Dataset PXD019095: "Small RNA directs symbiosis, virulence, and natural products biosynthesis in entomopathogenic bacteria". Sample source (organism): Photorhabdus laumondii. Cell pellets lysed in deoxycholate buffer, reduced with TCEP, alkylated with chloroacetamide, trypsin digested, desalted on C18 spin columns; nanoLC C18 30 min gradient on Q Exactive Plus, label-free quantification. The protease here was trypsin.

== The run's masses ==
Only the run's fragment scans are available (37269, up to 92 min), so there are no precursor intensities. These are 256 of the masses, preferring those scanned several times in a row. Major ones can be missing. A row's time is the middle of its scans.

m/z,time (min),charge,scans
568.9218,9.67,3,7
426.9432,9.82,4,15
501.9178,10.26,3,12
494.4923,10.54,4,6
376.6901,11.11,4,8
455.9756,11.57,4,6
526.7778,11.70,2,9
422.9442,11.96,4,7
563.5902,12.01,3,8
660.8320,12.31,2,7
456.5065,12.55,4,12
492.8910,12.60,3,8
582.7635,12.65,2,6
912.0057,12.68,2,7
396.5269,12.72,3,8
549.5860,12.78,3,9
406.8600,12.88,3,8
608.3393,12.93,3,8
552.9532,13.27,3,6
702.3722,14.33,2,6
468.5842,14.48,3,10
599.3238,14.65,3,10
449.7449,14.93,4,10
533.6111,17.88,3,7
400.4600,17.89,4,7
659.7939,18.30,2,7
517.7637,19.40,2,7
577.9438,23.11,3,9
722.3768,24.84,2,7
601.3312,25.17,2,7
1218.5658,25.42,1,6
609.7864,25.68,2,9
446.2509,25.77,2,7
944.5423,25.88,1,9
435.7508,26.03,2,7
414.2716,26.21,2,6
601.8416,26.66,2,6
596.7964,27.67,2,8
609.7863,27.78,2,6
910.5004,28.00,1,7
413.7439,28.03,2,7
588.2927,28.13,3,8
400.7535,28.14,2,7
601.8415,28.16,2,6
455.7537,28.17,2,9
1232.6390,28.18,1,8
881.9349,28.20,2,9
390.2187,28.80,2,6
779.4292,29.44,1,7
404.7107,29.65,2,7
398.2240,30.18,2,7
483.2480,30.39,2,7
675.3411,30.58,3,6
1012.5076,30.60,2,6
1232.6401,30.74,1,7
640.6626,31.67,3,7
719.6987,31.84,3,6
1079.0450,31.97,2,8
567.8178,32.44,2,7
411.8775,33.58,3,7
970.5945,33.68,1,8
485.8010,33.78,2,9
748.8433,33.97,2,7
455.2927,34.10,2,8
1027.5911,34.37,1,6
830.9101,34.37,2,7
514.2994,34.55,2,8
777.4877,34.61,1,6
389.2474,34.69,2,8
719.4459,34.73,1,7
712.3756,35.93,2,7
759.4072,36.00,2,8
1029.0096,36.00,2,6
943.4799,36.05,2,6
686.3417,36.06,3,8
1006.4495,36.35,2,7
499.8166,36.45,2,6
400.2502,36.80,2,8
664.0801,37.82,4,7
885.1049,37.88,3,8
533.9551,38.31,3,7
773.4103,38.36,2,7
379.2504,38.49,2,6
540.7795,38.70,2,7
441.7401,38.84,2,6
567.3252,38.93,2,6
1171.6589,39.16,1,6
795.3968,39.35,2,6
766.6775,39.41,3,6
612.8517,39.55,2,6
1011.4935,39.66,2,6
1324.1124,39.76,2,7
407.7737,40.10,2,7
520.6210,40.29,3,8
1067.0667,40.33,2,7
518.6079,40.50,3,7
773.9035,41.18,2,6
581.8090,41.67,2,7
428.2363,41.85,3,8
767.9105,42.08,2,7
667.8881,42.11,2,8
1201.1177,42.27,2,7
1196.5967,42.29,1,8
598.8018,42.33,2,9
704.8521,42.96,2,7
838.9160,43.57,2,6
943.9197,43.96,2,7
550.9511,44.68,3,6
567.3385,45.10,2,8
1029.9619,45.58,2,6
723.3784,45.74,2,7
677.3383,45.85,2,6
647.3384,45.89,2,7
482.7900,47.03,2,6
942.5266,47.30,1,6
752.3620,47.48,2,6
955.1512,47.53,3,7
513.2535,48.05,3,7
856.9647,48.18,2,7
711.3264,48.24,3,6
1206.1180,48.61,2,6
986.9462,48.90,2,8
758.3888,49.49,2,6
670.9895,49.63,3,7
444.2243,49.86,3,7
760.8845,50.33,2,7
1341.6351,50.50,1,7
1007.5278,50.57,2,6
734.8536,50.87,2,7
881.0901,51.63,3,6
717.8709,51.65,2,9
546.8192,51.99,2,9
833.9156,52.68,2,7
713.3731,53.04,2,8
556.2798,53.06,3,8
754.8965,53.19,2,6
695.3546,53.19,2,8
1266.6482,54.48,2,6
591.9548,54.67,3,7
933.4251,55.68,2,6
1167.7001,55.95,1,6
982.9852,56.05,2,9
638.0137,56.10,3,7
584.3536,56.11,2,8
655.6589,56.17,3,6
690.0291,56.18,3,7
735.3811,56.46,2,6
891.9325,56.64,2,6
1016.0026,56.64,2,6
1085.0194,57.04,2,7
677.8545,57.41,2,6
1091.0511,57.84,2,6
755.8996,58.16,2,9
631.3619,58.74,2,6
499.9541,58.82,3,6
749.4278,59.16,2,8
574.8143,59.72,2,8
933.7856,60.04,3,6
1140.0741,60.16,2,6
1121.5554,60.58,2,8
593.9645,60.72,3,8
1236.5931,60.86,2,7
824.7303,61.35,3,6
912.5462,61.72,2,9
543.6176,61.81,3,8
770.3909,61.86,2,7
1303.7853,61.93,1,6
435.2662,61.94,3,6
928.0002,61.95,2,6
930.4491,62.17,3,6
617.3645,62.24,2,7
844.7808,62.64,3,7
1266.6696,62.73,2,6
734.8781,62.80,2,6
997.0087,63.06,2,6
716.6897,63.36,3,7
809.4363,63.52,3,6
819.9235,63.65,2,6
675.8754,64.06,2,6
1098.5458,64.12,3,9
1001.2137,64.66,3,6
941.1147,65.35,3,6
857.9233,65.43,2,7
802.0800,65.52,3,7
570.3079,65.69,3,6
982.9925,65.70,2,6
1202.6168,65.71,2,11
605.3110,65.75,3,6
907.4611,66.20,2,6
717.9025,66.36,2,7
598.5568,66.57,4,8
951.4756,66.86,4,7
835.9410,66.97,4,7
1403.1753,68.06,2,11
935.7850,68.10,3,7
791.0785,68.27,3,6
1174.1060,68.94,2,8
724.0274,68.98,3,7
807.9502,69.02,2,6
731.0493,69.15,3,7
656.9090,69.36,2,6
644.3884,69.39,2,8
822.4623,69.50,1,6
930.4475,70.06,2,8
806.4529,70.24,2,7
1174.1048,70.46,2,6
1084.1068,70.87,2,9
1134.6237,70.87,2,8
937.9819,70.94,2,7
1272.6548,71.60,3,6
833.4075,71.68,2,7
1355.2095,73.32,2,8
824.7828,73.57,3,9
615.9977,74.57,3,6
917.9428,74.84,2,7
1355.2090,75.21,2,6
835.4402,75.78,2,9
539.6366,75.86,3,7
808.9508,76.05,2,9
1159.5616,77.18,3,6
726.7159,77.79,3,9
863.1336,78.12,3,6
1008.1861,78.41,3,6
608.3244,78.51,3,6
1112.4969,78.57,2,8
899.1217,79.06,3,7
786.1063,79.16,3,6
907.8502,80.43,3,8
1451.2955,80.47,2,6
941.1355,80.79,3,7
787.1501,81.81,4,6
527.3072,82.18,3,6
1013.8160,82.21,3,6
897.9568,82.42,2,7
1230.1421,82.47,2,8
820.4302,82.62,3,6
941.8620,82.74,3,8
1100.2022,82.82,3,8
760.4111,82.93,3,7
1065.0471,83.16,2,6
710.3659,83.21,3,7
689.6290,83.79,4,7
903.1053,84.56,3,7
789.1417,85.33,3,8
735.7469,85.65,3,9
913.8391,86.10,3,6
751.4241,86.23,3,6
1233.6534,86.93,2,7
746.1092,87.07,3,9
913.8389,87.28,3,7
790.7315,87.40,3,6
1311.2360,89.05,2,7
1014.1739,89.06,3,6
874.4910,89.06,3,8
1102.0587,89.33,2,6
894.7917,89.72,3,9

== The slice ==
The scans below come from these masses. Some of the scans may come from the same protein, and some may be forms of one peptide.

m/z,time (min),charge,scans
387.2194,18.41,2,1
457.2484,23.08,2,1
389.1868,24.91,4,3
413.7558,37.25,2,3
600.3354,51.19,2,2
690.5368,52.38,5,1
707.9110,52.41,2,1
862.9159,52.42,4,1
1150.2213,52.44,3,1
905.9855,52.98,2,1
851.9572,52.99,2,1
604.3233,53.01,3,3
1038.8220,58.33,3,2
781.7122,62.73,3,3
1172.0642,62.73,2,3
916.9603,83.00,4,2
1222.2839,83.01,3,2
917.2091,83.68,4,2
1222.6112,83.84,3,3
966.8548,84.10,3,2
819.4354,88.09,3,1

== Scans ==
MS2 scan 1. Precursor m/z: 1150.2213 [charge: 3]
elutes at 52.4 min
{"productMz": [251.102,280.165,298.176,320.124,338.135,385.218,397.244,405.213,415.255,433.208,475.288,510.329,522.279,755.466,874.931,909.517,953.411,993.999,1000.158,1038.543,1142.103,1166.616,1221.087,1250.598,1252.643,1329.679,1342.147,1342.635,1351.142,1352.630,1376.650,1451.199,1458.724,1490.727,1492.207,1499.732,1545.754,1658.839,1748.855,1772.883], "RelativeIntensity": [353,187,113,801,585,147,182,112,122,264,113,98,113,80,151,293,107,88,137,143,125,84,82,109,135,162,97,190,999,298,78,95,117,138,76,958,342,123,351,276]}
Peak labels: y3 +HTK 385.218 | y4 +H 522.279 | y10 1252.643 | y14 1748.855 | y14²⁺ 874.931 | y20²⁺ 1221.087 | y22²⁺ +PY 1351.142 | y24²⁺ +SL 1451.199 | y25²⁺ +P 1499.732 | b2 +SY 251.102 | b3 +S 338.135 | y22-H2O²⁺ 1342.147 | y22-NH3²⁺ 1342.635 | y25-H2O²⁺ 1490.727 | b3-H2O 320.124 | b4-H2O 433.208 | int SLP-H2O 280.165 | int SLP 298.176
Suggested sequence: SYSLPSLPYSYEALEPHFDKQTMEIHHTK [90%]
From: Superoxide dismutase (sodA, A0A6L9JLF5)
Another precursor seems to contribute: SLITINLSEYQEPHTVSQLK [z=2] - b4 415.255 | y4 475.288 | b7 755.466 | y8 909.517 | y10 1166.616 | y11 1329.679 | y12 1458.724 | y13 1545.754 | y14 1658.839 | y15 1772.883

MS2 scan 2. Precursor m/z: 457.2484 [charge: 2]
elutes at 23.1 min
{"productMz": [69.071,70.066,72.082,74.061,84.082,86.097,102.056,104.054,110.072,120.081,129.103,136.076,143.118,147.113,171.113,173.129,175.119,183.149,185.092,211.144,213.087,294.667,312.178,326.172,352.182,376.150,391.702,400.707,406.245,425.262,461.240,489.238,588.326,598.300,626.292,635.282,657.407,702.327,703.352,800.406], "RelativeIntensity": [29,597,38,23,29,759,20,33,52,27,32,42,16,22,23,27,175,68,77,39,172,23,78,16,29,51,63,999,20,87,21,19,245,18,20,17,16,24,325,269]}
Peak labels: y1 +R 175.119 | y2 +H 312.178 | y3 +L 425.262 | y4 +Y 588.326 | y4²⁺ 294.667 | y5 +D 703.352 | y5²⁺ 352.182 | y6 +P 800.406 | y6²⁺ 400.707 | b2 +IP 211.144 | b3 +D 326.172 | b4 +Y 489.238 | y6-H2O²⁺ 391.702 | a2 183.149 | a4 461.240 | int PD-CO 185.092 | int PD 213.087 | int PDY 376.150 | int PDYLH 626.292 | imm P 70.066 | imm L/I 86.097 | imm H 110.072 | imm Y 136.076
Suggested sequence: IPDYLHR [99%]
From: 4-hydroxy-2-oxoheptanedioate aldolase (hpaI, A0A6L9JG03)

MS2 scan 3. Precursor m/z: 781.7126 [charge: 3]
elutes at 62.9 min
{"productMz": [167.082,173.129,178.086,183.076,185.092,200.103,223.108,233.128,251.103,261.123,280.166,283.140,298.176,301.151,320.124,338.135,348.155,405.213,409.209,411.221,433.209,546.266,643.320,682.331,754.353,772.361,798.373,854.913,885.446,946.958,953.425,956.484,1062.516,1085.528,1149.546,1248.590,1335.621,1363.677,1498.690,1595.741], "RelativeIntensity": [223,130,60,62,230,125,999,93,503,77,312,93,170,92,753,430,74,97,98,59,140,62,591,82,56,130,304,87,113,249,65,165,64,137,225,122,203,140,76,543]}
Relative to scan 1, this peptide measures about 1105.53 Da lighter. Recurring here: scan 1's b2 and b3. Moved by the same mass, divided by the ion's charge: that scan's y14 to 643.320 (y5 here), y22²⁺ to 798.373 (y13²⁺ here), y25²⁺ to 946.958 (y16²⁺ here).
Peak labels: y3 +FDK 409.209 | y4 +H 546.266 | y5 +P 643.320 | y6 +E 772.361 | y7 +L 885.446 | y8 +A 956.484 | y9 +E 1085.528 | y10 +Y 1248.590 | y11 +S 1335.621 | y12 +Y 1498.690 | y13 +P 1595.741 | y13²⁺ 798.373 | y14²⁺ +L 854.913 | y16²⁺ +PS 946.958 | b2 +SY 251.103 | b3 +S 338.135 | y6-H2O 754.353 | b3-H2O 320.124 | b4-H2O 433.209 | a2 223.108 | int PS-H2O 167.082 | int PS 185.092 | int PY-CO 233.128 | int PY 261.123 | int SLP-H2O 280.166 | int SLP 298.176 | int PYS 348.155 | int ALEP 411.221
Suggested sequence: SYSLPSLPYSYEALEPHFDK [99%]
From: Superoxide dismutase (sodA, A0A6L9JLF5)

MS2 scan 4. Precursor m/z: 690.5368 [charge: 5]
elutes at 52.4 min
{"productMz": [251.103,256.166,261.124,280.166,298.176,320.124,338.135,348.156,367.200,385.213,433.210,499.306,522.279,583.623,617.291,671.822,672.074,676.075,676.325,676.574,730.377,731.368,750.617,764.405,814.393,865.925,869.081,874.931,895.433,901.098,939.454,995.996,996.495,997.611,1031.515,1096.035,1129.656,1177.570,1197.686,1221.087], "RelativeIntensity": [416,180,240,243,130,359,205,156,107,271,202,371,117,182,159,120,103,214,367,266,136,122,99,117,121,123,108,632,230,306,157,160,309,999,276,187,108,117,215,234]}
Same neutral mass as scan 1, in a different charge state and at about the same time. Shared peaks include scan 1's b2, b3, y4, y14²⁺ and y20²⁺.
Peak labels: y4 522.279 | y6 +EI 764.405 | y8 +TM 996.495 | y14²⁺ 874.931 | y14³⁺ 583.623 | y15²⁺ +E 939.454 | y16²⁺ +L 995.996 | y17²⁺ +A 1031.515 | y18²⁺ +E 1096.035 | y19²⁺ +Y 1177.570 | y20²⁺ +S 1221.087 | y20³⁺ 814.393 | y22³⁺ +PY 901.098 | b2 +SY 251.103 | b3 +S 338.135 | y14-H2O²⁺ 865.925 | b3-H2O 320.124 | b4-H2O 433.210 | b6-H2O 617.291 | b7-H2O 730.377 | int PY 261.124 | int SLP-H2O 280.166 | int SLP 298.176 | int PYS 348.156 | b7-H2O M+1 731.368
Suggested sequence: SYSLPSLPYSYEALEPHFDKQTMEIHHTK [99%]
From: Superoxide dismutase (sodA, A0A6L9JLF5)
Another precursor seems to contribute: AIAEPSGALALAGLK [z=2] - b3 256.166 | b4 385.213 | y11 997.611 | y13 1197.686

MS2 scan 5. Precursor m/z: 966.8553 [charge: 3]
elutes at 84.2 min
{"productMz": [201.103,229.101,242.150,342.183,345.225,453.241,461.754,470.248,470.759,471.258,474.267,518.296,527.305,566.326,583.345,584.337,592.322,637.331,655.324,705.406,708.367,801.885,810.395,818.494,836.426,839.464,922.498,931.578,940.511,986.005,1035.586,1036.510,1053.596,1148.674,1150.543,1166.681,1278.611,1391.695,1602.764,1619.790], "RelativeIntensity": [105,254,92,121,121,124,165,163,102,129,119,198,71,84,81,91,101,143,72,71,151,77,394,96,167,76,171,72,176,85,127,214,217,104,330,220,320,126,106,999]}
Peak labels: y3 +AVR 345.225 | y4 +E 474.267 | y5 +Y 637.331 | y6 +A 708.367 | y7 +Q 836.426 | y9 +AE 1036.510 | y10 +N 1150.543 | y11 +Q 1278.611 | y12 +I 1391.695 | y14 +PM 1619.790 | y14²⁺ 810.395 | b2 +QL 242.150 | b5 +LDI 583.345 | b8 +GAQ 839.464 | b9 +T 940.511 | b10 +L 1053.596 | b11 +L 1166.681 | y14-NH3 1602.764 | y14-NH3²⁺ 801.885 | b9-H2O 922.498 | b10-H2O 1035.586 | b11-H2O 1148.674 | int PM-CO 201.103 | int PM 229.101 | int IPM 342.183 | int PMIQ 470.248 | int PMIQNA 655.324
Suggested sequence: QLLDIGAQTLLIPMIQNAEQAYEAVR [99%]
From: 4-hydroxy-2-oxoheptanedioate aldolase (hpaI, A0A6L9JG03)

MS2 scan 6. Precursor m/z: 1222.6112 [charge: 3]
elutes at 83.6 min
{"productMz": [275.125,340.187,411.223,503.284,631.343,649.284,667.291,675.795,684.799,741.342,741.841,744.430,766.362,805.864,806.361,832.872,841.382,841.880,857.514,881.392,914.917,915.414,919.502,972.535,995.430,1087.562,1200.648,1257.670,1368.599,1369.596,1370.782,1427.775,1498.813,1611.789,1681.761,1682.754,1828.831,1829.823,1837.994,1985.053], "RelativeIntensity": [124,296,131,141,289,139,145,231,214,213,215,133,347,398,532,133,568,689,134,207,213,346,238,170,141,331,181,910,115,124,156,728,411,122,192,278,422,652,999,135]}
Peak labels: y4 503.284 | y5 +Q 631.343 | y6 +I 744.430 | y7 +L 857.514 | y8 +D 972.535 | y9 +D 1087.562 | y10 +I 1200.648 | y11 +G 1257.670 | y13 +GL 1427.775 | y14 +A 1498.813 | y17 +PEL 1837.994 | y17²⁺ 919.502 | y18 +F 1985.053 | b2 +HH 275.125 | b5 +QTY 667.291 | b6 +V 766.362 | b7 +N[+0.9840] 881.392 | b8 +N 995.430 | b11²⁺ +TNS 649.284 | b12 +A 1368.599 | b12²⁺ 684.799 | b13²⁺ +L 741.342 | b14²⁺ +E 805.864 | b15 +A 1681.761 | b15²⁺ 841.382 | b16 +F 1828.831 | b16²⁺ 914.917 | b12-H2O²⁺ 675.795 | b15-NH3²⁺ 832.872 | int PEL 340.187 | int PELA 411.223 | b13²⁺ M+1 741.841 | b14²⁺ M+1 806.361 | b15²⁺ M+1 841.880 | b16²⁺ M+1 915.414 | b12 M+1 1369.596 | b15 M+1 1682.754 | b16 M+1 1829.823
Suggested sequence: HHQTYVN[+0.9840]NTNSALEAFPELAGLGIDDLIQQLDK [80%] or HHQTYVNN[+0.9840]TNSALEAFPELAGLGIDDLIQQLDK [15%]
From: Superoxide dismutase (sodA, A0A6L9JLF5)

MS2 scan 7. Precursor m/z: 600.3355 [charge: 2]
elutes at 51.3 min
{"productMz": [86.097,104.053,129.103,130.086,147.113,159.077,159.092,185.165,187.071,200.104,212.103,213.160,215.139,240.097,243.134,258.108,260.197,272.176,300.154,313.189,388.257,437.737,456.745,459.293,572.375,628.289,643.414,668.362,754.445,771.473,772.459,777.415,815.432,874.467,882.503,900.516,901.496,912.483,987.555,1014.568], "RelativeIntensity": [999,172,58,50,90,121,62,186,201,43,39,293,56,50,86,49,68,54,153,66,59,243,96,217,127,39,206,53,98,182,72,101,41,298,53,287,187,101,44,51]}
Peak labels: y1 +K 147.113 | y2 +I 260.197 | y3 +Q 388.257 | y4 +A 459.293 | y5 +I 572.375 | y6 +A 643.414 | y7 +Q 771.473 | y8 +E 900.516 | b2 +DA 187.071 | b3 +I 300.154 | b6 +EQA 628.289 | y1-H2O 129.103 | y1-NH3 130.086 | y7-NH3 754.445 | y8-H2O 882.503 | a2 159.077 | int QA 200.104 | int IE-CO 215.139 | int EQ-H2O 240.097 | int IE 243.134 | int EQ 258.108 | int QAI 313.189 | imm L/I 86.097
Suggested sequence: DAIEQAIAQIK [99%]
From: 4-hydroxy-2-oxoheptanedioate aldolase (hpaI, A0A6L9JG03)

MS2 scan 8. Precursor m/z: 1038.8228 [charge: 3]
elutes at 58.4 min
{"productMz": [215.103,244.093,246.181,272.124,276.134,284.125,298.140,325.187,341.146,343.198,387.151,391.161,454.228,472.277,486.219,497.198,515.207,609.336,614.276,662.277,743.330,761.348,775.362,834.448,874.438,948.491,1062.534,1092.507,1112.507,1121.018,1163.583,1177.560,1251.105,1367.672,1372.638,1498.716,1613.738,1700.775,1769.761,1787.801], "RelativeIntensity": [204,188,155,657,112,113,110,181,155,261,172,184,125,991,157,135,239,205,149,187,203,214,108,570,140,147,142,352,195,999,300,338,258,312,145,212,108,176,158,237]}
Peak labels: y2 +VK 246.181 | y4 +PE 472.277 | y5 +H 609.336 | y7 +PQ 834.448 | y8 +N 948.491 | y9 +N 1062.534 | y10 +T 1163.583 | y12 +GF 1367.672 | y13 +M 1498.716 | y14 +D 1613.738 | y15 +S 1700.775 | y16 +S 1787.801 | y20²⁺ 1092.507 | y21²⁺ +G 1121.018 | y22²⁺ +I 1177.560 | y26²⁺ 1372.638 | b2 +VD 215.103 | b3 +G 272.124 | b5 +VD 486.219 | b7 +GA 614.276 | b8 +F 761.348 | b9 +I 874.438 | y21-NH3²⁺ 1112.507 | b8-H2O 743.330 | int DGA 244.093 | int GAF 276.134 | int PAD 284.125 | int GPAD 341.146 | int DGVD 387.151 | int DGAF 391.161
Suggested sequence: VDGVDGAFIGPADLSSDMGFTNNPQHPEVK [99%]
From: 4-hydroxy-2-oxoheptanedioate aldolase (hpaI, A0A6L9JG03)

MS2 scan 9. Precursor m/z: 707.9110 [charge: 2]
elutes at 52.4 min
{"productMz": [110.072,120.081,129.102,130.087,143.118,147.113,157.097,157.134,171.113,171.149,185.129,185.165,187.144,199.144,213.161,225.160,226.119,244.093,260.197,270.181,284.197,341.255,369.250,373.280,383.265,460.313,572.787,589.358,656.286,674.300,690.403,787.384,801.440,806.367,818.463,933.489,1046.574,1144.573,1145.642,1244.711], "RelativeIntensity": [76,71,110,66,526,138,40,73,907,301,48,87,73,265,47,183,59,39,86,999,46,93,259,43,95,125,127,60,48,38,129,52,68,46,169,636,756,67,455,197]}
Peak labels: y1 +K 147.113 | y2 +L 260.197 | y3 +L 373.280 | y4 +S 460.313 | y5 +E 589.358 | y6 +T 690.403 | y7 +Q 818.463 | y8 +D 933.489 | y9 +L 1046.574 | y10 +V 1145.642 | y11 +V 1244.711 | b2 +AV 171.113 | b3 +V 270.181 | b4 +V 369.250 | y1-H2O 129.102 | y1-NH3 130.087 | y7-NH3 801.440 | a2 143.118 | a4 341.255 | int VV-CO 171.149 | int VL-CO 185.165 | int VV 199.144 | int VL 213.161 | int DQ 244.093
Suggested sequence: AVVVLDQTESLLK [99%]
From: Phosphate transporter (pitA, A0A6L9JKE2)

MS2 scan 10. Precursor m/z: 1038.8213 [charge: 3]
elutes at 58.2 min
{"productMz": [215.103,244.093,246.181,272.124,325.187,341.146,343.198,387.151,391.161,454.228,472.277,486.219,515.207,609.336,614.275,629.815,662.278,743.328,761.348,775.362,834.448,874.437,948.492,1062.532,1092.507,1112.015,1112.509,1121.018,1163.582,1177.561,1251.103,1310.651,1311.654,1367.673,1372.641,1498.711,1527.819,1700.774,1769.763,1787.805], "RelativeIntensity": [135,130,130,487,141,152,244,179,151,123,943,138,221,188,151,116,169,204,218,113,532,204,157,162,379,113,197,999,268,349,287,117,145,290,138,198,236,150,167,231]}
Same precursor as scan 8 and at about the same time. Shared peaks include scan 8's y12, y13, y15, y16, y20²⁺, y21²⁺, y22²⁺ and y26²⁺.
Peak labels: y2 +VK 246.181 | y4 +PE 472.277 | y5 +H 609.336 | y7 +PQ 834.448 | y8 +N 948.492 | y9 +N 1062.532 | y10 +T 1163.582 | y11 +F 1310.651 | y12 +G 1367.673 | y13 +M 1498.711 | y15 +SD 1700.774 | y16 +S 1787.805 | y20²⁺ 1092.507 | y21²⁺ +G 1121.018 | y22²⁺ +I 1177.561 | y23²⁺ +F 1251.103 | y26²⁺ +DGA 1372.641 | b2 +VD 215.103 | b3 +G 272.124 | b5 +VD 486.219 | b7 +GA 614.275 | b8 +F 761.348 | b9 +I 874.437 | y21-H2O²⁺ 1112.015 | y21-NH3²⁺ 1112.509 | int DGA 244.093 | int GPAD 341.146 | int DGVD 387.151 | int DGAF 391.161 | y11 M+1 1311.654
Suggested sequence: VDGVDGAFIGPADLSSDMGFTNNPQHPEVK [99%]
From: 4-hydroxy-2-oxoheptanedioate aldolase (hpaI, A0A6L9JG03)

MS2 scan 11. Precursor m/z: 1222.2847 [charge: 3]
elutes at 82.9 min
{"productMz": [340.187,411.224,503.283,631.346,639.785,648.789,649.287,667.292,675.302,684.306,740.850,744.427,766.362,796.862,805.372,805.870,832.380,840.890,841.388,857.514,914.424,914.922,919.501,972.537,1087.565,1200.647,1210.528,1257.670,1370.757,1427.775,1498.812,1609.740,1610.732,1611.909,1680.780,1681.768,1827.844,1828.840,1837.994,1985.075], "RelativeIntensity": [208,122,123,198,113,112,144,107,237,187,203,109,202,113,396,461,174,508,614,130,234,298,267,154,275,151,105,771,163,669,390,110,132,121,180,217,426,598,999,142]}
Peak labels: y4 503.283 | y5 +Q 631.346 | y6 +I 744.427 | y7 +L 857.514 | y8 +D 972.537 | y9 +D 1087.565 | y10 +I 1200.647 | y11 +G 1257.670 | y12 +L 1370.757 | y13 +G 1427.775 | y14 +A 1498.812 | y15 +L 1611.909 | y17 +PE 1837.994 | y17²⁺ 919.501 | y18 +F 1985.075 | b5 667.292 | b6 +V 766.362 | b11²⁺ 648.789 | b12²⁺ +A 684.306 | b13²⁺ +L 740.850 | b14 +E 1609.740 | b14²⁺ 805.372 | b15 +A 1680.780 | b15²⁺ 840.890 | b16 +F 1827.844 | b16²⁺ 914.424 | b5-H2O 649.287 | b11-H2O²⁺ 639.785 | b12-H2O²⁺ 675.302 | b14-NH3²⁺ 796.862 | b15-NH3²⁺ 832.380 | int PEL 340.187 | int PELA 411.224 | b14²⁺ M+1 805.870 | b15²⁺ M+1 841.388 | b16²⁺ M+1 914.922 | b14 M+1 1610.732 | b15 M+1 1681.768 | b16 M+1 1828.840
Suggested sequence: HHQTYVNNTNSALEAFPELAGLGIDDLIQQLDK [99%]
From: Superoxide dismutase (sodA, A0A6L9JLF5)

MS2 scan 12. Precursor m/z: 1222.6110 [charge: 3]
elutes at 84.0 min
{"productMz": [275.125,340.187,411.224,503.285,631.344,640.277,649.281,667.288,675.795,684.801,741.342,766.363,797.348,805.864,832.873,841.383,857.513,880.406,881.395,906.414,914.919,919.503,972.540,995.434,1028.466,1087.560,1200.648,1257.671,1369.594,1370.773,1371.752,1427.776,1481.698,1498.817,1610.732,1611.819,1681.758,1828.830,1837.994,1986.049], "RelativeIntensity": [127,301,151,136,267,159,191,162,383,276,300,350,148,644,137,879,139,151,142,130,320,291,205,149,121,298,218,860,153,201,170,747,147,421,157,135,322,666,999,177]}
Compared with scan 11, this peptide measures about 0.98 Da heavier. Recurring here: that scan's y8, y9, y10, y11, y13, y14, y17 and y17²⁺. Shifted by that mass, divided by the ion's charge: scan 11's b11²⁺ to 649.281, b12²⁺ to 684.801, b13²⁺ to 741.342, b14 to 1610.732, b14²⁺ to 805.864.
Peak labels: y4 503.285 | y5 +Q 631.344 | y7 +LI 857.513 | y8 +D 972.540 | y9 +D 1087.560 | y10 +I 1200.648 | y11 +G 1257.671 | y13 +GL 1427.776 | y14 +A 1498.817 | y17 +PEL 1837.994 | y17²⁺ 919.503 | b2 +HH 275.125 | b5 +QTY 667.288 | b6 +V 766.363 | b7 +N 880.406 | b8 +N[+0.9840] 995.434 | b11²⁺ +TNS 649.281 | b12²⁺ +A 684.801 | b13²⁺ +L 741.342 | b14 +E 1610.732 | b14²⁺ 805.864 | b15 +A 1681.758 | b15²⁺ 841.383 | b16 +F 1828.830 | b16²⁺ 914.919 | b11-H2O²⁺ 640.277 | b12-H2O²⁺ 675.795 | b14-NH3²⁺ 797.348 | b15-NH3²⁺ 832.873 | b16-NH3²⁺ 906.414 | int PEL 340.187 | int PELA 411.224 | b7 M+1 881.395
Suggested sequence: HHQTYVNN[+0.9840]TNSALEAFPELAGLGIDDLIQQLDK [50%] or HHQTYVN[+0.9840]NTNSALEAFPELAGLGIDDLIQQLDK [40%] or HHQTYVNNTN[+0.9840]SALEAFPELAGLGIDDLIQQLDK [5%]
From: Superoxide dismutase (sodA, A0A6L9JLF5)

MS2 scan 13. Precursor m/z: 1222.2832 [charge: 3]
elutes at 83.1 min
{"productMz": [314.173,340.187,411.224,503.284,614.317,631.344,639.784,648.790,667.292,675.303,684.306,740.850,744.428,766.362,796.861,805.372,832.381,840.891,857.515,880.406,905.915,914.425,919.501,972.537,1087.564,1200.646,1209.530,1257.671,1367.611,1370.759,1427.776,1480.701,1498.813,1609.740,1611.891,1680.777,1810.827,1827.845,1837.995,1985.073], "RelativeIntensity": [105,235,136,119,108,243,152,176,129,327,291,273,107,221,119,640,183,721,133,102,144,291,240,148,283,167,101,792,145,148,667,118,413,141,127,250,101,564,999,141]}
The same precursor as scan 11 and at about the same time. Shared peaks include that scan's y11, y12, y13, y14, y15, y17, y17²⁺ and y18.
Peak labels: y4 503.284 | y5 +Q 631.344 | y6 +I 744.428 | y7 +L 857.515 | y8 +D 972.537 | y9 +D 1087.564 | y10 +I 1200.646 | y11 +G 1257.671 | y12 +L 1370.759 | y13 +G 1427.776 | y14 +A 1498.813 | y15 +L 1611.891 | y17 +PE 1837.995 | y17²⁺ 919.501 | y18 +F 1985.073 | b5 667.292 | b6 +V 766.362 | b7 +N 880.406 | b10 +NTN 1209.530 | b11²⁺ +S 648.790 | b12 +A 1367.611 | b12²⁺ 684.306 | b13 +L 1480.701 | b13²⁺ 740.850 | b14 +E 1609.740 | b14²⁺ 805.372 | b15 +A 1680.777 | b15²⁺ 840.891 | b16 +F 1827.845 | b16²⁺ 914.425 | y5-NH3 614.317 | b11-H2O²⁺ 639.784 | b12-H2O²⁺ 675.303 | b14-NH3²⁺ 796.861 | b15-NH3²⁺ 832.381 | b16-NH3 1810.827 | b16-NH3²⁺ 905.915 | int ALE 314.173 | int PEL 340.187 | int PELA 411.224
Suggested sequence: HHQTYVNNTNSALEAFPELAGLGIDDLIQQLDK [99%]
From: Superoxide dismutase (sodA, A0A6L9JLF5)

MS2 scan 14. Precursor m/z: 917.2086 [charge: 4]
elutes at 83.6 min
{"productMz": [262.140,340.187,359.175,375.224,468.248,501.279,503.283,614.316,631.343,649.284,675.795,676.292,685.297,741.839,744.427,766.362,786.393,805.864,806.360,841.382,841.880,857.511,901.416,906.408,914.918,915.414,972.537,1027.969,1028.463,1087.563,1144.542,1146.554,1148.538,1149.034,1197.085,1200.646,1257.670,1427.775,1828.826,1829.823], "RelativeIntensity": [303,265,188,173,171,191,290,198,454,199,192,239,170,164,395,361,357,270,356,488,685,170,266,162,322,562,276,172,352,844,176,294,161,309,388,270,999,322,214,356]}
Peak labels: y2 +DK 262.140 | y3 +L 375.224 | y4 +Q 503.283 | y5 +Q 631.343 | y6 +I 744.427 | y7 +L 857.511 | y8 +D 972.537 | y9 +D 1087.563 | y10 +I 1200.646 | y11 +G 1257.670 | y13 +GL 1427.775 | b6 766.362 | b11²⁺ 649.284 | b14²⁺ +ALE 805.864 | b15²⁺ +A 841.382 | b16 +F 1828.826 | b16²⁺ 914.918 | b18²⁺ +PE 1027.969 | b21²⁺ +LAG 1148.538 | y5-NH3 614.316 | b12-H2O²⁺ 675.795 | b12-NH3²⁺ 676.292 | b16-NH3²⁺ 906.408 | int PEL 340.187 | int PELAG 468.248 | b14²⁺ M+1 806.360 | b15²⁺ M+1 841.880 | b16²⁺ M+1 915.414 | b18²⁺ M+1 1028.463 | b21²⁺ M+1 1149.034 | b16 M+1 1829.823
Suggested sequence: HHQTYVNN[+0.9840]TNSALEAFPELAGLGIDDLIQQLDK [35%] or HHQTYVNNTN[+0.9840]SALEAFPELAGLGIDDLIQQLDK [35%] or HHQTYVN[+0.9840]NTNSALEAFPELAGLGIDDLIQQLDK [25%]
From: Superoxide dismutase (sodA, A0A6L9JLF5)

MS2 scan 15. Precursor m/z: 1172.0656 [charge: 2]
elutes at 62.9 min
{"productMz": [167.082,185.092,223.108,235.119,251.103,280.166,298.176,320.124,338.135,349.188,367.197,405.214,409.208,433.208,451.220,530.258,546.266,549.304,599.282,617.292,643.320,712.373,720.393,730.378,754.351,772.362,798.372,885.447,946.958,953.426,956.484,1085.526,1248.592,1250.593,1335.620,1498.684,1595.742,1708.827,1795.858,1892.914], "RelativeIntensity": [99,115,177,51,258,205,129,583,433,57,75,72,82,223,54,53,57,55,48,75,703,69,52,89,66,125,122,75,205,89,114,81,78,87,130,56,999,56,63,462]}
Same neutral mass as scan 3, in a different charge state and at about the same time. Recurring here: that scan's y8, y9, y10, y11, y12, y13, y13²⁺ and y16²⁺.
Peak labels: y3 +FDK 409.208 | y4 +H 546.266 | y5 +P 643.320 | y6 +E 772.362 | y7 +L 885.447 | y8 +A 956.484 | y9 +E 1085.526 | y10 +Y 1248.592 | y11 +S 1335.620 | y12 +Y 1498.684 | y13 +P 1595.742 | y13²⁺ 798.372 | y14 +L 1708.827 | y15 +S 1795.858 | y16 +P 1892.914 | y16²⁺ 946.958 | b2 +SY 251.103 | b3 +S 338.135 | b4 +L 451.220 | y6-H2O 754.351 | b3-H2O 320.124 | b4-H2O 433.208 | b5-H2O 530.258 | b6-H2O 617.292 | b7-H2O 730.378 | a2 223.108 | int PS-H2O 167.082 | int PS 185.092 | int PH 235.119 | int SLP-H2O 280.166 | int SLP 298.176
Suggested sequence: SYSLPSLPYSYEALEPHFDK [99%]
From: Superoxide dismutase (sodA, A0A6L9JLF5)

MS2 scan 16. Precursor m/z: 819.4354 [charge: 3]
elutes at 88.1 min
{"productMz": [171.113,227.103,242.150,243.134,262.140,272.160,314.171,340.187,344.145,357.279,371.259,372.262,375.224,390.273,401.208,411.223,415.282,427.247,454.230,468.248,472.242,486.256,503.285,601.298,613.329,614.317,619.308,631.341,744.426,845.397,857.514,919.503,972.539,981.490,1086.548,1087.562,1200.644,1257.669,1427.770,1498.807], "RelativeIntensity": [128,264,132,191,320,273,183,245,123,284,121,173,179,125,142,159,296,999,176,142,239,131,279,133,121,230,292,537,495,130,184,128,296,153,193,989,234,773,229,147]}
Compared with scan 13, the neutral mass is about 1208.54 Da lighter. The peaks in common include scan 13's y7, y8, y9, y10, y11, y13, y14 and y17²⁺. Moved by the same mass: scan 13's b13 to 272.160 (b3 here), b14 to 401.208 (b4 here), b15 to 472.242 (b5 here), b16 to 619.308 (b6 here).
Peak labels: y2 +DK 262.140 | y3 +L 375.224 | y4 +Q 503.285 | y5 +Q 631.341 | y6 +I 744.426 | y7 +L 857.514 | y8 +D 972.539 | y9 +D 1087.562 | y10 +I 1200.644 | y11 +G 1257.669 | y13 +GL 1427.770 | y14 +A 1498.807 | y17²⁺ +PEL 919.503 | b3 +SAL 272.160 | b4 +E 401.208 | b5 +A 472.242 | b6 +F 619.308 | b8 +PE 845.397 | b11 +LAG 1086.548 | y4-NH3 486.256 | y5-H2O 613.329 | y5-NH3 614.317 | b5-H2O 454.230 | b6-H2O 601.298 | int GL 171.113 | int PE 227.103 | int IQ 242.150 | int LE 243.134 | int ALE 314.171 | int PEL 340.187 | int IDD 344.145 | int PELA 411.223 | int PELAG 468.248
Suggested sequence: SALEAFPELAGLGIDDLIQQLDK [99%]
From: Superoxide dismutase (sodA, A0A6L9JLF5)

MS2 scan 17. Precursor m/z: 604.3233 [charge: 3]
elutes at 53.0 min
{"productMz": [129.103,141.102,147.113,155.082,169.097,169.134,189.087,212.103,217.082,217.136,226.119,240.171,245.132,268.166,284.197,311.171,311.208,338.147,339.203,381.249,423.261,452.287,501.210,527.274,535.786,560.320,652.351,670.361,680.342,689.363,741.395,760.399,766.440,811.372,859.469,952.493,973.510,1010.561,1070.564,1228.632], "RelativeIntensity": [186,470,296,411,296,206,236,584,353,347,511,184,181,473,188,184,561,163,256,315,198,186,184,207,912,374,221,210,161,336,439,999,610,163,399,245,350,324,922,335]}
Peak labels: y1 +K 147.113 | y3 +YL 423.261 | y4 +H 560.320 | y5 +E 689.363 | y6 +A 760.399 | y7 +V 859.469 | y8 +N 973.510 | y9 +P 1070.564 | y9²⁺ 535.786 | y11 +SA 1228.632 | y12²⁺ +M 680.342 | b2 +AP 169.097 | b3 +G 226.119 | b4 +I 339.203 | b5 +L 452.287 | b7 +MS 670.361 | b8 +A 741.395 | b10 +PN 952.493 | y1-H2O 129.103 | y9-NH3²⁺ 527.274 | b7-H2O 652.351 | a2 141.102 | a4 311.208 | int PG 155.082 | int PN 212.103 | int LM-CO 217.136 | int LM 245.132 | int PGI 268.166 | int GIL 284.197 | int PNV 311.171 | int AEH 338.147 | int PGIL 381.249 | int AEHY 501.210
Suggested sequence: APGILMSAPNVAEHYLK [99%]
From: 4-hydroxy-2-oxoheptanedioate aldolase (hpaI, A0A6L9JG03)

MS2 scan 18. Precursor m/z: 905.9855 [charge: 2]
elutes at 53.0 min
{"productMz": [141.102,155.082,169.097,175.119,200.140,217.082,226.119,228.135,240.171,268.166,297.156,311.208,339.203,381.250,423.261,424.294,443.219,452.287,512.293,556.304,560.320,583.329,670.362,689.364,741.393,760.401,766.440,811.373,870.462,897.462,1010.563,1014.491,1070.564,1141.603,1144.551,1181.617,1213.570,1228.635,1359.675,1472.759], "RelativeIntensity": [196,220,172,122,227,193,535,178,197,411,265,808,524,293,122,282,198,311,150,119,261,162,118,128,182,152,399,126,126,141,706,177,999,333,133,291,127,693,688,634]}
Same neutral mass as scan 17, at another charge and at about the same time. Recurring here: that scan's b7, b8, y3, y4, y5, y6, y9 and y11.
Peak labels: y3 +YLK 423.261 | y4 +H 560.320 | y5 +E 689.364 | y6 +A 760.401 | y9 +PNV 1070.564 | y10 +A 1141.603 | y11 +S 1228.635 | y12 +M 1359.675 | y13 +L 1472.759 | y16²⁺ +PGI 870.462 | b2 +AP 169.097 | b3 +G 226.119 | b4 +I 339.203 | b5 +L 452.287 | b6 +M 583.329 | b7 +S 670.362 | b8 +A 741.393 | a2 141.102 | a4 311.208 | a5 424.294 | precursor-NH3²⁺ 897.462 | int PG 155.082 | int PGI 268.166 | int PGIL 381.250 | int PGILM 512.293
Suggested sequence: APGILMSAPNVAEHYLK [90%]
From: 4-hydroxy-2-oxoheptanedioate aldolase (hpaI, A0A6L9JG03)

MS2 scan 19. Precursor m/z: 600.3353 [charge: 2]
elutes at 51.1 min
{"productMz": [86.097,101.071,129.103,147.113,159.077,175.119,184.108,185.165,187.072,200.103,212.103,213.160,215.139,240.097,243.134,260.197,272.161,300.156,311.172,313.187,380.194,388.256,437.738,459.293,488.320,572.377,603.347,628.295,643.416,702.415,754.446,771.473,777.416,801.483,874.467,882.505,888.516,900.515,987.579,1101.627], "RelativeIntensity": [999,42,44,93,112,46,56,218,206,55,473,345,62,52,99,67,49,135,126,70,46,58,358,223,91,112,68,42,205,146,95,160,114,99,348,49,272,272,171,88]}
The same precursor as scan 7 and at about the same time. The peaks in common include scan 7's y1, y2, y3, y4, y5, y6, y7 and y8.
Peak labels: y1 +K 147.113 | y2 +I 260.197 | y3 +Q 388.256 | y4 +A 459.293 | y5 +I 572.377 | y6 +A 643.416 | y7 +Q 771.473 | y8 +E 900.515 | b2 +DA 187.072 | b3 +I 300.156 | b6 +EQA 628.295 | y1-H2O 129.103 | y7-NH3 754.446 | y8-H2O 882.505 | a2 159.077 | a3 272.161 | int QA 200.103 | int IE-CO 215.139 | int IE 243.134 | int QAI 313.187 | imm L/I 86.097 | imm Q 101.071
Suggested sequence: DAIEQAIAQIK [99%]
From: 4-hydroxy-2-oxoheptanedioate aldolase (hpaI, A0A6L9JG03)

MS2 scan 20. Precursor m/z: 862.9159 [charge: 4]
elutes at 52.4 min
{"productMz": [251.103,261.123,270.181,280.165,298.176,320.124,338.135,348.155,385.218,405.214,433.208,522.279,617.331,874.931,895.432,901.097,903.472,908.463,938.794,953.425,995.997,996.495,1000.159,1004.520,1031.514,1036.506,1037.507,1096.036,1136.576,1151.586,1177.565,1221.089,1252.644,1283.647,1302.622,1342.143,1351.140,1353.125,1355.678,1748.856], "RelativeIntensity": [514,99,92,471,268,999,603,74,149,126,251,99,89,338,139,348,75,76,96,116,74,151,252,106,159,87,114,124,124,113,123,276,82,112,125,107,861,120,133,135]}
Same neutral mass as scan 1, at another charge and at about the same time. Recurring here: scan 1's b3, y3, y4, y10, y14, y14²⁺, y20²⁺ and y22²⁺.
Peak labels: y3 +HTK 385.218 | y4 +H 522.279 | y8 996.495 | y10 +KQ 1252.644 | y14 1748.856 | y14²⁺ 874.931 | y16²⁺ +LE 995.997 | y17²⁺ +A 1031.514 | y18²⁺ +E 1096.036 | y19²⁺ +Y 1177.565 | y20²⁺ +S 1221.089 | y21²⁺ +Y 1302.622 | y22²⁺ +P 1351.140 | y22³⁺ 901.097 | y25³⁺ +PSL 1000.159 | b2 +SY 251.103 | b3 +S 338.135 | y22-H2O²⁺ 1342.143 | b3-H2O 320.124 | b4-H2O 433.208 | int PY 261.123 | int SLP-H2O 280.165 | int SLP 298.176 | int PYS 348.155
Suggested sequence: SYSLPSLPYSYEALEPHFDKQTMEIHHTK [99%]
From: Superoxide dismutase (sodA, A0A6L9JLF5)

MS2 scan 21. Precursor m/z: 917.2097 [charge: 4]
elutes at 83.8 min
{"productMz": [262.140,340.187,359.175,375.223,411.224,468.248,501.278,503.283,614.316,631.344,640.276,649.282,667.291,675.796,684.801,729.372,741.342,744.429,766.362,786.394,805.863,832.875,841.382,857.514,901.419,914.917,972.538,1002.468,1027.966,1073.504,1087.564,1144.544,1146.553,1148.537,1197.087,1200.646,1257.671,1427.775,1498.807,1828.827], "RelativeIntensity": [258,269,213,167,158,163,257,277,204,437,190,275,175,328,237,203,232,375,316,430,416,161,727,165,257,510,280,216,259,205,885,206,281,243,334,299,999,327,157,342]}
Peak labels: y2 +DK 262.140 | y3 +L 375.223 | y4 +Q 503.283 | y5 +Q 631.344 | y6 +I 744.429 | y7 +L 857.514 | y8 +D 972.538 | y9 +D 1087.564 | y10 +I 1200.646 | y11 +G 1257.671 | y13 +GL 1427.775 | y14 +A 1498.807 | b5 667.291 | b6 +V 766.362 | b11²⁺ 649.282 | b12²⁺ +A 684.801 | b13²⁺ +L 741.342 | b14²⁺ +E 805.863 | b15²⁺ +A 841.382 | b16 +F 1828.827 | b16²⁺ 914.917 | b18²⁺ +PE 1027.966 | b21²⁺ +LAG 1148.537 | y5-NH3 614.316 | b11-H2O²⁺ 640.276 | b12-H2O²⁺ 675.796 | b15-NH3²⁺ 832.875 | int PEL 340.187 | int PELA 411.224 | int PELAG 468.248
Suggested sequence: HHQTYVNN[+0.9840]TNSALEAFPELAGLGIDDLIQQLDK [35%] or HHQTYVN[+0.9840]NTNSALEAFPELAGLGIDDLIQQLDK [30%] or HHQTYVNNTN[+0.9840]SALEAFPELAGLGIDDLIQQLDK [30%]
From: Superoxide dismutase (sodA, A0A6L9JLF5)

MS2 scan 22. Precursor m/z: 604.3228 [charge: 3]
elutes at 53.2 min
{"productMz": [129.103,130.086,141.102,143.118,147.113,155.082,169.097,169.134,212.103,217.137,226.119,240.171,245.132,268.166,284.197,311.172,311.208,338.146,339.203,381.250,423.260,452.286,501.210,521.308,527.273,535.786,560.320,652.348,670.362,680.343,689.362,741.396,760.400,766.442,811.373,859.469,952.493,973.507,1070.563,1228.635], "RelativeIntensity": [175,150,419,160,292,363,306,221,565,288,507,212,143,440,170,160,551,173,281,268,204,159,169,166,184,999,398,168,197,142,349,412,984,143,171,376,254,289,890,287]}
The same precursor as scan 17 and at about the same time. Shared peaks include scan 17's y5, y6, y7, y8, y9, y9²⁺, y11 and y12²⁺.
Peak labels: y1 +K 147.113 | y3 +YL 423.260 | y4 +H 560.320 | y5 +E 689.362 | y6 +A 760.400 | y7 +V 859.469 | y8 +N 973.507 | y9 +P 1070.563 | y9²⁺ 535.786 | y11 +SA 1228.635 | y12²⁺ +M 680.343 | b2 +AP 169.097 | b3 +G 226.119 | b4 +I 339.203 | b5 +L 452.286 | b7 +MS 670.362 | b8 +A 741.396 | b10 +PN 952.493 | y1-H2O 129.103 | y1-NH3 130.086 | y9-NH3²⁺ 527.273 | b7-H2O 652.348 | a2 141.102 | a4 311.208 | int PG 155.082 | int PN 212.103 | int LM-CO 217.137 | int LM 245.132 | int PGI 268.166 | int GIL 284.197 | int PNV 311.172 | int AEH 338.146 | int PGIL 381.250 | int AEHY 501.210
Suggested sequence: APGILMSAPNVAEHYLK [98%]
From: 4-hydroxy-2-oxoheptanedioate aldolase (hpaI, A0A6L9JG03)

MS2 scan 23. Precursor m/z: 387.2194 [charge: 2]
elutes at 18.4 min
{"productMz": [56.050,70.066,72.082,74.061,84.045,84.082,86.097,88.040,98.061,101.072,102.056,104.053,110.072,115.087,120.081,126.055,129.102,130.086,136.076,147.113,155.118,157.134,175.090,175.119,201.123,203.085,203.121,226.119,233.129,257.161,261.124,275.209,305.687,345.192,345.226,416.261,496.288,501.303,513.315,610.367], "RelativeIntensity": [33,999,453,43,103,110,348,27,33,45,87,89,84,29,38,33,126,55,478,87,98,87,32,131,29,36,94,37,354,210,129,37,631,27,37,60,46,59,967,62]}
Peak labels: y1 +R 175.119 | y3 +GI 345.226 | y4 +A 416.261 | y5 +P 513.315 | y5²⁺ 257.161 | y6 +P 610.367 | y6²⁺ 305.687 | b2 +YP 261.124 | y5-NH3 496.288 | a2 233.129 | int PAG 226.119 | imm P 70.066 | imm L/I 86.097 | imm Y 136.076
Suggested sequence: YPPAGIR [99%]
From: 4-hydroxy-2-oxoheptanedioate aldolase (hpaI, A0A6L9JG03)

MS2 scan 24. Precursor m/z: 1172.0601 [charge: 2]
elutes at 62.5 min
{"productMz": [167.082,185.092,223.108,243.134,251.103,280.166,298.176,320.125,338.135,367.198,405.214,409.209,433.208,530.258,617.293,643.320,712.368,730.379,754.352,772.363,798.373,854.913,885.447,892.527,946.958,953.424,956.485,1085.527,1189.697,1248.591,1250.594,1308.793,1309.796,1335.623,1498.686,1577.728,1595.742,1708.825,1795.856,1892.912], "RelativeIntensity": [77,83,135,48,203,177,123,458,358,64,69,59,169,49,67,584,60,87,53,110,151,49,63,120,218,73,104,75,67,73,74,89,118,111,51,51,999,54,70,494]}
The same neutral mass as scan 3, at another charge and at about the same time. Recurring here: that scan's y9, y10, y11, y12, y13, y13²⁺, y14²⁺ and y16²⁺.
Peak labels: y3 +FDK 409.209 | y5 +PH 643.320 | y6 +E 772.363 | y7 +L 885.447 | y8 +A 956.485 | y9 +E 1085.527 | y10 +Y 1248.591 | y11 +S 1335.623 | y12 +Y 1498.686 | y13 +P 1595.742 | y13²⁺ 798.373 | y14 +L 1708.825 | y14²⁺ 854.913 | y15 +S 1795.856 | y16 +P 1892.912 | y16²⁺ 946.958 | b2 +SY 251.103 | b3 +S 338.135 | y6-H2O 754.352 | y13-H2O 1577.728 | b3-H2O 320.125 | b4-H2O 433.208 | b5-H2O 530.258 | b6-H2O 617.293 | b7-H2O 730.379 | a2 223.108 | int PS-H2O 167.082 | int PS 185.092 | int LE 243.134 | int SLP-H2O 280.166 | int SLP 298.176
Suggested sequence: SYSLPSLPYSYEALEPHFDK [99%]
From: Superoxide dismutase (sodA, A0A6L9JLF5)

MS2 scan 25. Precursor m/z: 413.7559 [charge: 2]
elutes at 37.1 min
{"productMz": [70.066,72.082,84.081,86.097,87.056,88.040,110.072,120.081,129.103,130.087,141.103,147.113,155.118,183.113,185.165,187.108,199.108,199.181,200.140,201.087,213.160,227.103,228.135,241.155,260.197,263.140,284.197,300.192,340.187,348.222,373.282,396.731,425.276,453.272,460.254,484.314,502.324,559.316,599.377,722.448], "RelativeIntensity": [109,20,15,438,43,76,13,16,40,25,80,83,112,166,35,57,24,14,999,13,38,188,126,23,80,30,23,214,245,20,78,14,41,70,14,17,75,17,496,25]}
Peak labels: y1 +K 147.113 | y2 +L 260.197 | y3 +I 373.282 | y4 +E 502.324 | y5 +P 599.377 | y5²⁺ 300.192 | b2 +NL 228.135 | y1-H2O 129.103 | y1-NH3 130.087 | y4-H2O 484.314 | y6-NH3²⁺ 348.222 | a1 87.056 | a2 200.140 | int PE-CO 199.108 | int PE 227.103 | int LPE 340.187 | int LPEI 453.272 | imm P 70.066 | imm K-NH3 84.081 | imm L/I 86.097
Suggested sequence: NLPEILK [99%]
From: 4-hydroxy-2-oxoheptanedioate aldolase (hpaI, A0A6L9JG03)

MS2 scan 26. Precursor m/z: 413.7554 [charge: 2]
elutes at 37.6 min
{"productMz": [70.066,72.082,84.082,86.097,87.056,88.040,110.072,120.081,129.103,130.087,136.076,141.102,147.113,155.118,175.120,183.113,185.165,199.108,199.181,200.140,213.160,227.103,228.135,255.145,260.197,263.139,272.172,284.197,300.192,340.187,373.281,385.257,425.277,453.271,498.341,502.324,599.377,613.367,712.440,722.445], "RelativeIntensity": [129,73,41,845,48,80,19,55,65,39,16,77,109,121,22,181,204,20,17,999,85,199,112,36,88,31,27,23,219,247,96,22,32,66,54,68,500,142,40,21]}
Same precursor as scan 25. Recurring here: scan 25's b2, y1, y2, y3, y4, y5 and y5²⁺.
Peak labels: y1 +K 147.113 | y2 +L 260.197 | y3 +I 373.281 | y4 +E 502.324 | y5 +P 599.377 | y5²⁺ 300.192 | b2 +NL 228.135 | y1-H2O 129.103 | y1-NH3 130.087 | a1 87.056 | a2 200.140 | int PE-CO 199.108 | int PE 227.103 | int LPE 340.187 | int LPEI 453.271 | imm P 70.066 | imm K-NH3 84.082 | imm L/I 86.097
Suggested sequence: NLPEILK [99%]
From: 4-hydroxy-2-oxoheptanedioate aldolase (hpaI, A0A6L9JG03)

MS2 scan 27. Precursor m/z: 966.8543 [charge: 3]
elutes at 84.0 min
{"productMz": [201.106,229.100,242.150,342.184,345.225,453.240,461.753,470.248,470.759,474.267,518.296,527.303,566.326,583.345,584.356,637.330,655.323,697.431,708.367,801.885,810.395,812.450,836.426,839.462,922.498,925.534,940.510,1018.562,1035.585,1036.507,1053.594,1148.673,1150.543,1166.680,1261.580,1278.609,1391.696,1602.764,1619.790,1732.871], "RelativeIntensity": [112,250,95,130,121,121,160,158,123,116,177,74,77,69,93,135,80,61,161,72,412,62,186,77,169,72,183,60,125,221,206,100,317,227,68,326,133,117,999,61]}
Same precursor as scan 5 and at about the same time. Recurring here: scan 5's y6, y7, y9, y10, y11, y12, y14 and y14²⁺.
Peak labels: y3 +AVR 345.225 | y4 +E 474.267 | y5 +Y 637.330 | y6 +A 708.367 | y7 +Q 836.426 | y9 +AE 1036.507 | y10 +N 1150.543 | y11 +Q 1278.609 | y12 +I 1391.696 | y14 +PM 1619.790 | y14²⁺ 810.395 | y15 +I 1732.871 | b2 +QL 242.150 | b5 +LDI 583.345 | b8 +GAQ 839.462 | b9 +T 940.510 | b10 +L 1053.594 | b11 +L 1166.680 | y11-NH3 1261.580 | y14-NH3 1602.764 | y14-NH3²⁺ 801.885 | b9-H2O 922.498 | b10-H2O 1035.585 | b11-H2O 1148.673 | int PM-CO 201.106 | int PM 229.100 | int IPM 342.184 | int PMIQ 470.248 | int PMIQNA 655.323
Suggested sequence: QLLDIGAQTLLIPMIQNAEQAYEAVR [99%]
From: 4-hydroxy-2-oxoheptanedioate aldolase (hpaI, A0A6L9JG03)

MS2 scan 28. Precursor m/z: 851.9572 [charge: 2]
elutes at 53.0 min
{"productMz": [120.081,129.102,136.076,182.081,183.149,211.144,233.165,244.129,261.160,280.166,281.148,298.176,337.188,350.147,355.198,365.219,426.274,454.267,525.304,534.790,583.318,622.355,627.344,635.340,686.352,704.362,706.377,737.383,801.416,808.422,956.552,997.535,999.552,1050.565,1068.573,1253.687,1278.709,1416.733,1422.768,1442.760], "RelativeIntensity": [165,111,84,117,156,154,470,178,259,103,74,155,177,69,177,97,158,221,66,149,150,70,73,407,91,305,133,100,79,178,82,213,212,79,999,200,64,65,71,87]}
Peak labels: y1 +Y 182.081 | y2 +V 281.148 | y6 635.340 | y7 +A 706.377 | y10 +PPV 999.552 | y14 1442.760 | b2 +FI 261.160 | b6 704.362 | b7 +P 801.416 | b9 +PV 997.535 | b10 +A 1068.573 | b10²⁺ 534.790 | b11²⁺ +P 583.318 | b12 +L 1278.709 | b14 +SG 1422.768 | b10-H2O 1050.565 | a2 233.165 | int PL-CO 183.149 | int PL 211.144 | int DK 244.129 | int PLS-H2O 280.166 | int PLS 298.176 | int KEP-H2O 337.188 | int KEP 355.198 | int PPVA 365.219 | int PLSGV 454.267 | imm F 120.081 | imm Y 136.076
Suggested sequence: FIADKEPPVAPLSGVY [99%]
From: 4-hydroxy-2-oxoheptanedioate aldolase (hpaI, A0A6L9JG03)

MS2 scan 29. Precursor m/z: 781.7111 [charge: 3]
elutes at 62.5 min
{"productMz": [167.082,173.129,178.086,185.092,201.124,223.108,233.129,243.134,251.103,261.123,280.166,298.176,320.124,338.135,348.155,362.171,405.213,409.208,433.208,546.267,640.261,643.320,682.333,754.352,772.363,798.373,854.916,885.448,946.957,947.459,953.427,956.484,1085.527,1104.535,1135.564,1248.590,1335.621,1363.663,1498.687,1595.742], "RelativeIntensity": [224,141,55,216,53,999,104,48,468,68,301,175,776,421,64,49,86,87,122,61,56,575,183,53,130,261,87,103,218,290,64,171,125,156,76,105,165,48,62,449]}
The same precursor as scan 3 and at about the same time. Recurring here: scan 3's y9, y10, y11, y12, y13, y13²⁺, y14²⁺ and y16²⁺.
Peak labels: y3 +FDK 409.208 | y4 +H 546.267 | y5 +P 643.320 | y6 +E 772.363 | y7 +L 885.448 | y8 +A 956.484 | y9 +E 1085.527 | y10 +Y 1248.590 | y11 +S 1335.621 | y12 +Y 1498.687 | y13 +P 1595.742 | y13²⁺ 798.373 | y14²⁺ +L 854.916 | y16²⁺ +PS 946.957 | b2 +SY 251.103 | b3 +S 338.135 | y6-H2O 754.352 | b3-H2O 320.124 | b4-H2O 433.208 | a2 223.108 | int PS-H2O 167.082 | int SL-CO 173.129 | int PS 185.092 | int SL 201.124 | int PY-CO 233.129 | int LE 243.134 | int PY 261.123 | int SLP-H2O 280.166 | int SLP 298.176 | int PYS 348.155 | int PYSYE 640.261 | y16²⁺ M+1 947.459
Suggested sequence: SYSLPSLPYSYEALEPHFDK [99%]
From: Superoxide dismutase (sodA, A0A6L9JLF5)

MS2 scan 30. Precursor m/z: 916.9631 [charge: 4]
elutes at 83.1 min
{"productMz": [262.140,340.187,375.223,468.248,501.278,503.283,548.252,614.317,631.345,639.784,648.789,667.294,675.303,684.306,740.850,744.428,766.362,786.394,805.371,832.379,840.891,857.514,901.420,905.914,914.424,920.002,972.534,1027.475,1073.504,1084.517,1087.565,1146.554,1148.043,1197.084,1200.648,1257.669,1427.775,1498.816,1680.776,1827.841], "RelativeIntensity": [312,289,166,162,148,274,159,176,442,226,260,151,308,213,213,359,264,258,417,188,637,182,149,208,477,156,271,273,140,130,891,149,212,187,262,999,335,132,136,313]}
The same neutral mass as scan 13, at another charge and at about the same time. Recurring here: scan 13's y6, y7, y8, y9, y10, y11, y13 and y14.
Peak labels: y2 +DK 262.140 | y3 +L 375.223 | y4 +Q 503.283 | y5 +Q 631.345 | y6 +I 744.428 | y7 +L 857.514 | y8 +D 972.534 | y9 +D 1087.565 | y10 +I 1200.648 | y11 +G 1257.669 | y13 +GL 1427.775 | y14 +A 1498.816 | b5 667.294 | b6 +V 766.362 | b9²⁺ +NNT 548.252 | b11²⁺ +NS 648.789 | b12²⁺ +A 684.306 | b13²⁺ +L 740.850 | b14²⁺ +E 805.371 | b15 +A 1680.776 | b15²⁺ 840.891 | b16 +F 1827.841 | b16²⁺ 914.424 | b18²⁺ +PE 1027.475 | b21²⁺ +LAG 1148.043 | y5-NH3 614.317 | b11-H2O²⁺ 639.784 | b12-H2O²⁺ 675.303 | b15-NH3²⁺ 832.379 | b16-NH3²⁺ 905.914 | int PEL 340.187 | int PELAG 468.248
Suggested sequence: HHQTYVNNTNSALEAFPELAGLGIDDLIQQLDK [99%]
From: Superoxide dismutase (sodA, A0A6L9JLF5)

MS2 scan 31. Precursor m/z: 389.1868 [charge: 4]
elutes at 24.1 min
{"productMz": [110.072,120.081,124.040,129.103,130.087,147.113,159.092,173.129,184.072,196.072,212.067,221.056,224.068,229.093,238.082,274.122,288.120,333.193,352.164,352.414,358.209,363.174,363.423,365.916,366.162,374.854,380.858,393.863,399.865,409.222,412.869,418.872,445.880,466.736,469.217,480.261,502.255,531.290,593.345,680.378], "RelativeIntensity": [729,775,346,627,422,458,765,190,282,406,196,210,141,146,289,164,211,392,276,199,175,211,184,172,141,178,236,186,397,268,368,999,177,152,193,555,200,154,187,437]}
Peak labels: y1 +K 147.113 | y2 +W 333.193 | y3 +F 480.261 | y4 +L 593.345 | y5 +S 680.378 | y6²⁺ +H 409.222 | y7²⁺ +N[+0.9840] 466.736 | y8²⁺ +A 502.255 | y9³⁺ +H 380.858 | y10³⁺ +G 399.865 | y11³⁺ +G 418.872 | b2 +NN 229.093 | y1-H2O 129.103 | y1-NH3 130.087 | b2-NH3 212.067 | imm H 110.072 | imm F 120.081 | imm W 159.092
Suggested sequence: NNAGGHAN[+0.9840]HSLFWK [95%]
From: Superoxide dismutase (sodA, A0A6L9JLF5)

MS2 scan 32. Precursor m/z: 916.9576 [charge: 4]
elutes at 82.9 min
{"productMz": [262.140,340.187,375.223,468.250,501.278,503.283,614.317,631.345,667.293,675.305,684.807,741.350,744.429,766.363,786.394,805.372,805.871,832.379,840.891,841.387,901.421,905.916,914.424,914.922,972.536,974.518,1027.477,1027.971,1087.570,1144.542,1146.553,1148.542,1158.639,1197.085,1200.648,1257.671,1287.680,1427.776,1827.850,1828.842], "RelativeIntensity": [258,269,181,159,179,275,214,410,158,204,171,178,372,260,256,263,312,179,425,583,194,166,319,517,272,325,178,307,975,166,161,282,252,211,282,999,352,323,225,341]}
Same precursor as scan 30 and at about the same time. The peaks in common include scan 30's y4, y5, y6, y8, y9, y10, y11 and y13.
Peak labels: y2 +DK 262.140 | y3 +L 375.223 | y4 +Q 503.283 | y5 +Q 631.345 | y6 +I 744.429 | y8 +DL 972.536 | y9 +D 1087.570 | y10 +I 1200.648 | y11 +G 1257.671 | y13 +GL 1427.776 | b5 667.293 | b6 +V 766.363 | b14²⁺ 805.372 | b15²⁺ +A 840.891 | b16 +F 1827.850 | b16²⁺ 914.424 | b18²⁺ +PE 1027.477 | y5-NH3 614.317 | b12-H2O²⁺ 675.305 | b15-NH3²⁺ 832.379 | b16-NH3²⁺ 905.916 | int PEL 340.187 | int PELAG 468.250 | b14²⁺ M+1 805.871 | b15²⁺ M+1 841.387 | b16²⁺ M+1 914.922 | b18²⁺ M+1 1027.971 | b16 M+1 1828.842
Suggested sequence: HHQTYVNNTNSALEAFPELAGLGIDDLIQQLDK [90%]
From: Superoxide dismutase (sodA, A0A6L9JLF5)

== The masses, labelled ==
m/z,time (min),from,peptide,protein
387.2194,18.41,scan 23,YPPAGIR,hpaI
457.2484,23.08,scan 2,IPDYLHR,hpaI
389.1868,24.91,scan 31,NNAGGHAN[+0.9840]HSLFWK,sodA
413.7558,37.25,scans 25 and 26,NLPEILK,hpaI
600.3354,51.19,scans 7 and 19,DAIEQAIAQIK,hpaI
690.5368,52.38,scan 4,SYSLPSLPYSYEALEPHFDKQTMEIHHTK,sodA
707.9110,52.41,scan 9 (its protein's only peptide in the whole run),AVVVLDQTESLLK,pitA (rests on one peptide)
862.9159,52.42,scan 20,SYSLPSLPYSYEALEPHFDKQTMEIHHTK,sodA
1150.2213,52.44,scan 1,SYSLPSLPYSYEALEPHFDKQTMEIHHTK,sodA
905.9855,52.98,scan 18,APGILMSAPNVAEHYLK,hpaI
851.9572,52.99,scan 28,FIADKEPPVAPLSGVY,hpaI
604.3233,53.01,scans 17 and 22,APGILMSAPNVAEHYLK,hpaI
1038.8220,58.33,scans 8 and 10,VDGVDGAFIGPADLSSDMGFTNNPQHPEVK,hpaI
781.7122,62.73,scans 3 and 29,SYSLPSLPYSYEALEPHFDK,sodA
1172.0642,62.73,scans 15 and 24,SYSLPSLPYSYEALEPHFDK,sodA
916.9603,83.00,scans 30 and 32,HHQTYVNNTNSALEAFPELAGLGIDDLIQQLDK,sodA
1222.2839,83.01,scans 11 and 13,HHQTYVNNTNSALEAFPELAGLGIDDLIQQLDK,sodA
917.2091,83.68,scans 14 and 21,HHQTYVNN[+0.9840]TNSALEAFPELAGLGIDDLIQQLDK (site uncertain),sodA
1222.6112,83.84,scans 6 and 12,HHQTYVN[+0.9840]NTNSALEAFPELAGLGIDDLIQQLDK (site uncertain),sodA
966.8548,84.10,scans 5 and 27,QLLDIGAQTLLIPMIQNAEQAYEAVR,hpaI
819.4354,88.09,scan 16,SALEAFPELAGLGIDDLIQQLDK,sodA

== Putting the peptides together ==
- Scans 1, 3, 4, 6, 11, 12, 13, 14, 15, 16, 20, 21, 24, 29, 30, 31 and 32: 5 peptides of Superoxide dismutase (sodA, A0A6L9JLF5). These scans cover residues 2-63 and 74-87 of its 208 residues.
- Scans 2, 5, 7, 8, 10, 17, 18, 19, 22, 23, 25, 26, 27 and 28: 8 peptides of 4-hydroxy-2-oxoheptanedioate aldolase (hpaI, A0A6L9JG03). These scans cover residues 84-109, 113-119, 134-140, 159-206, 211-227 and 253-268 of its 268 residues.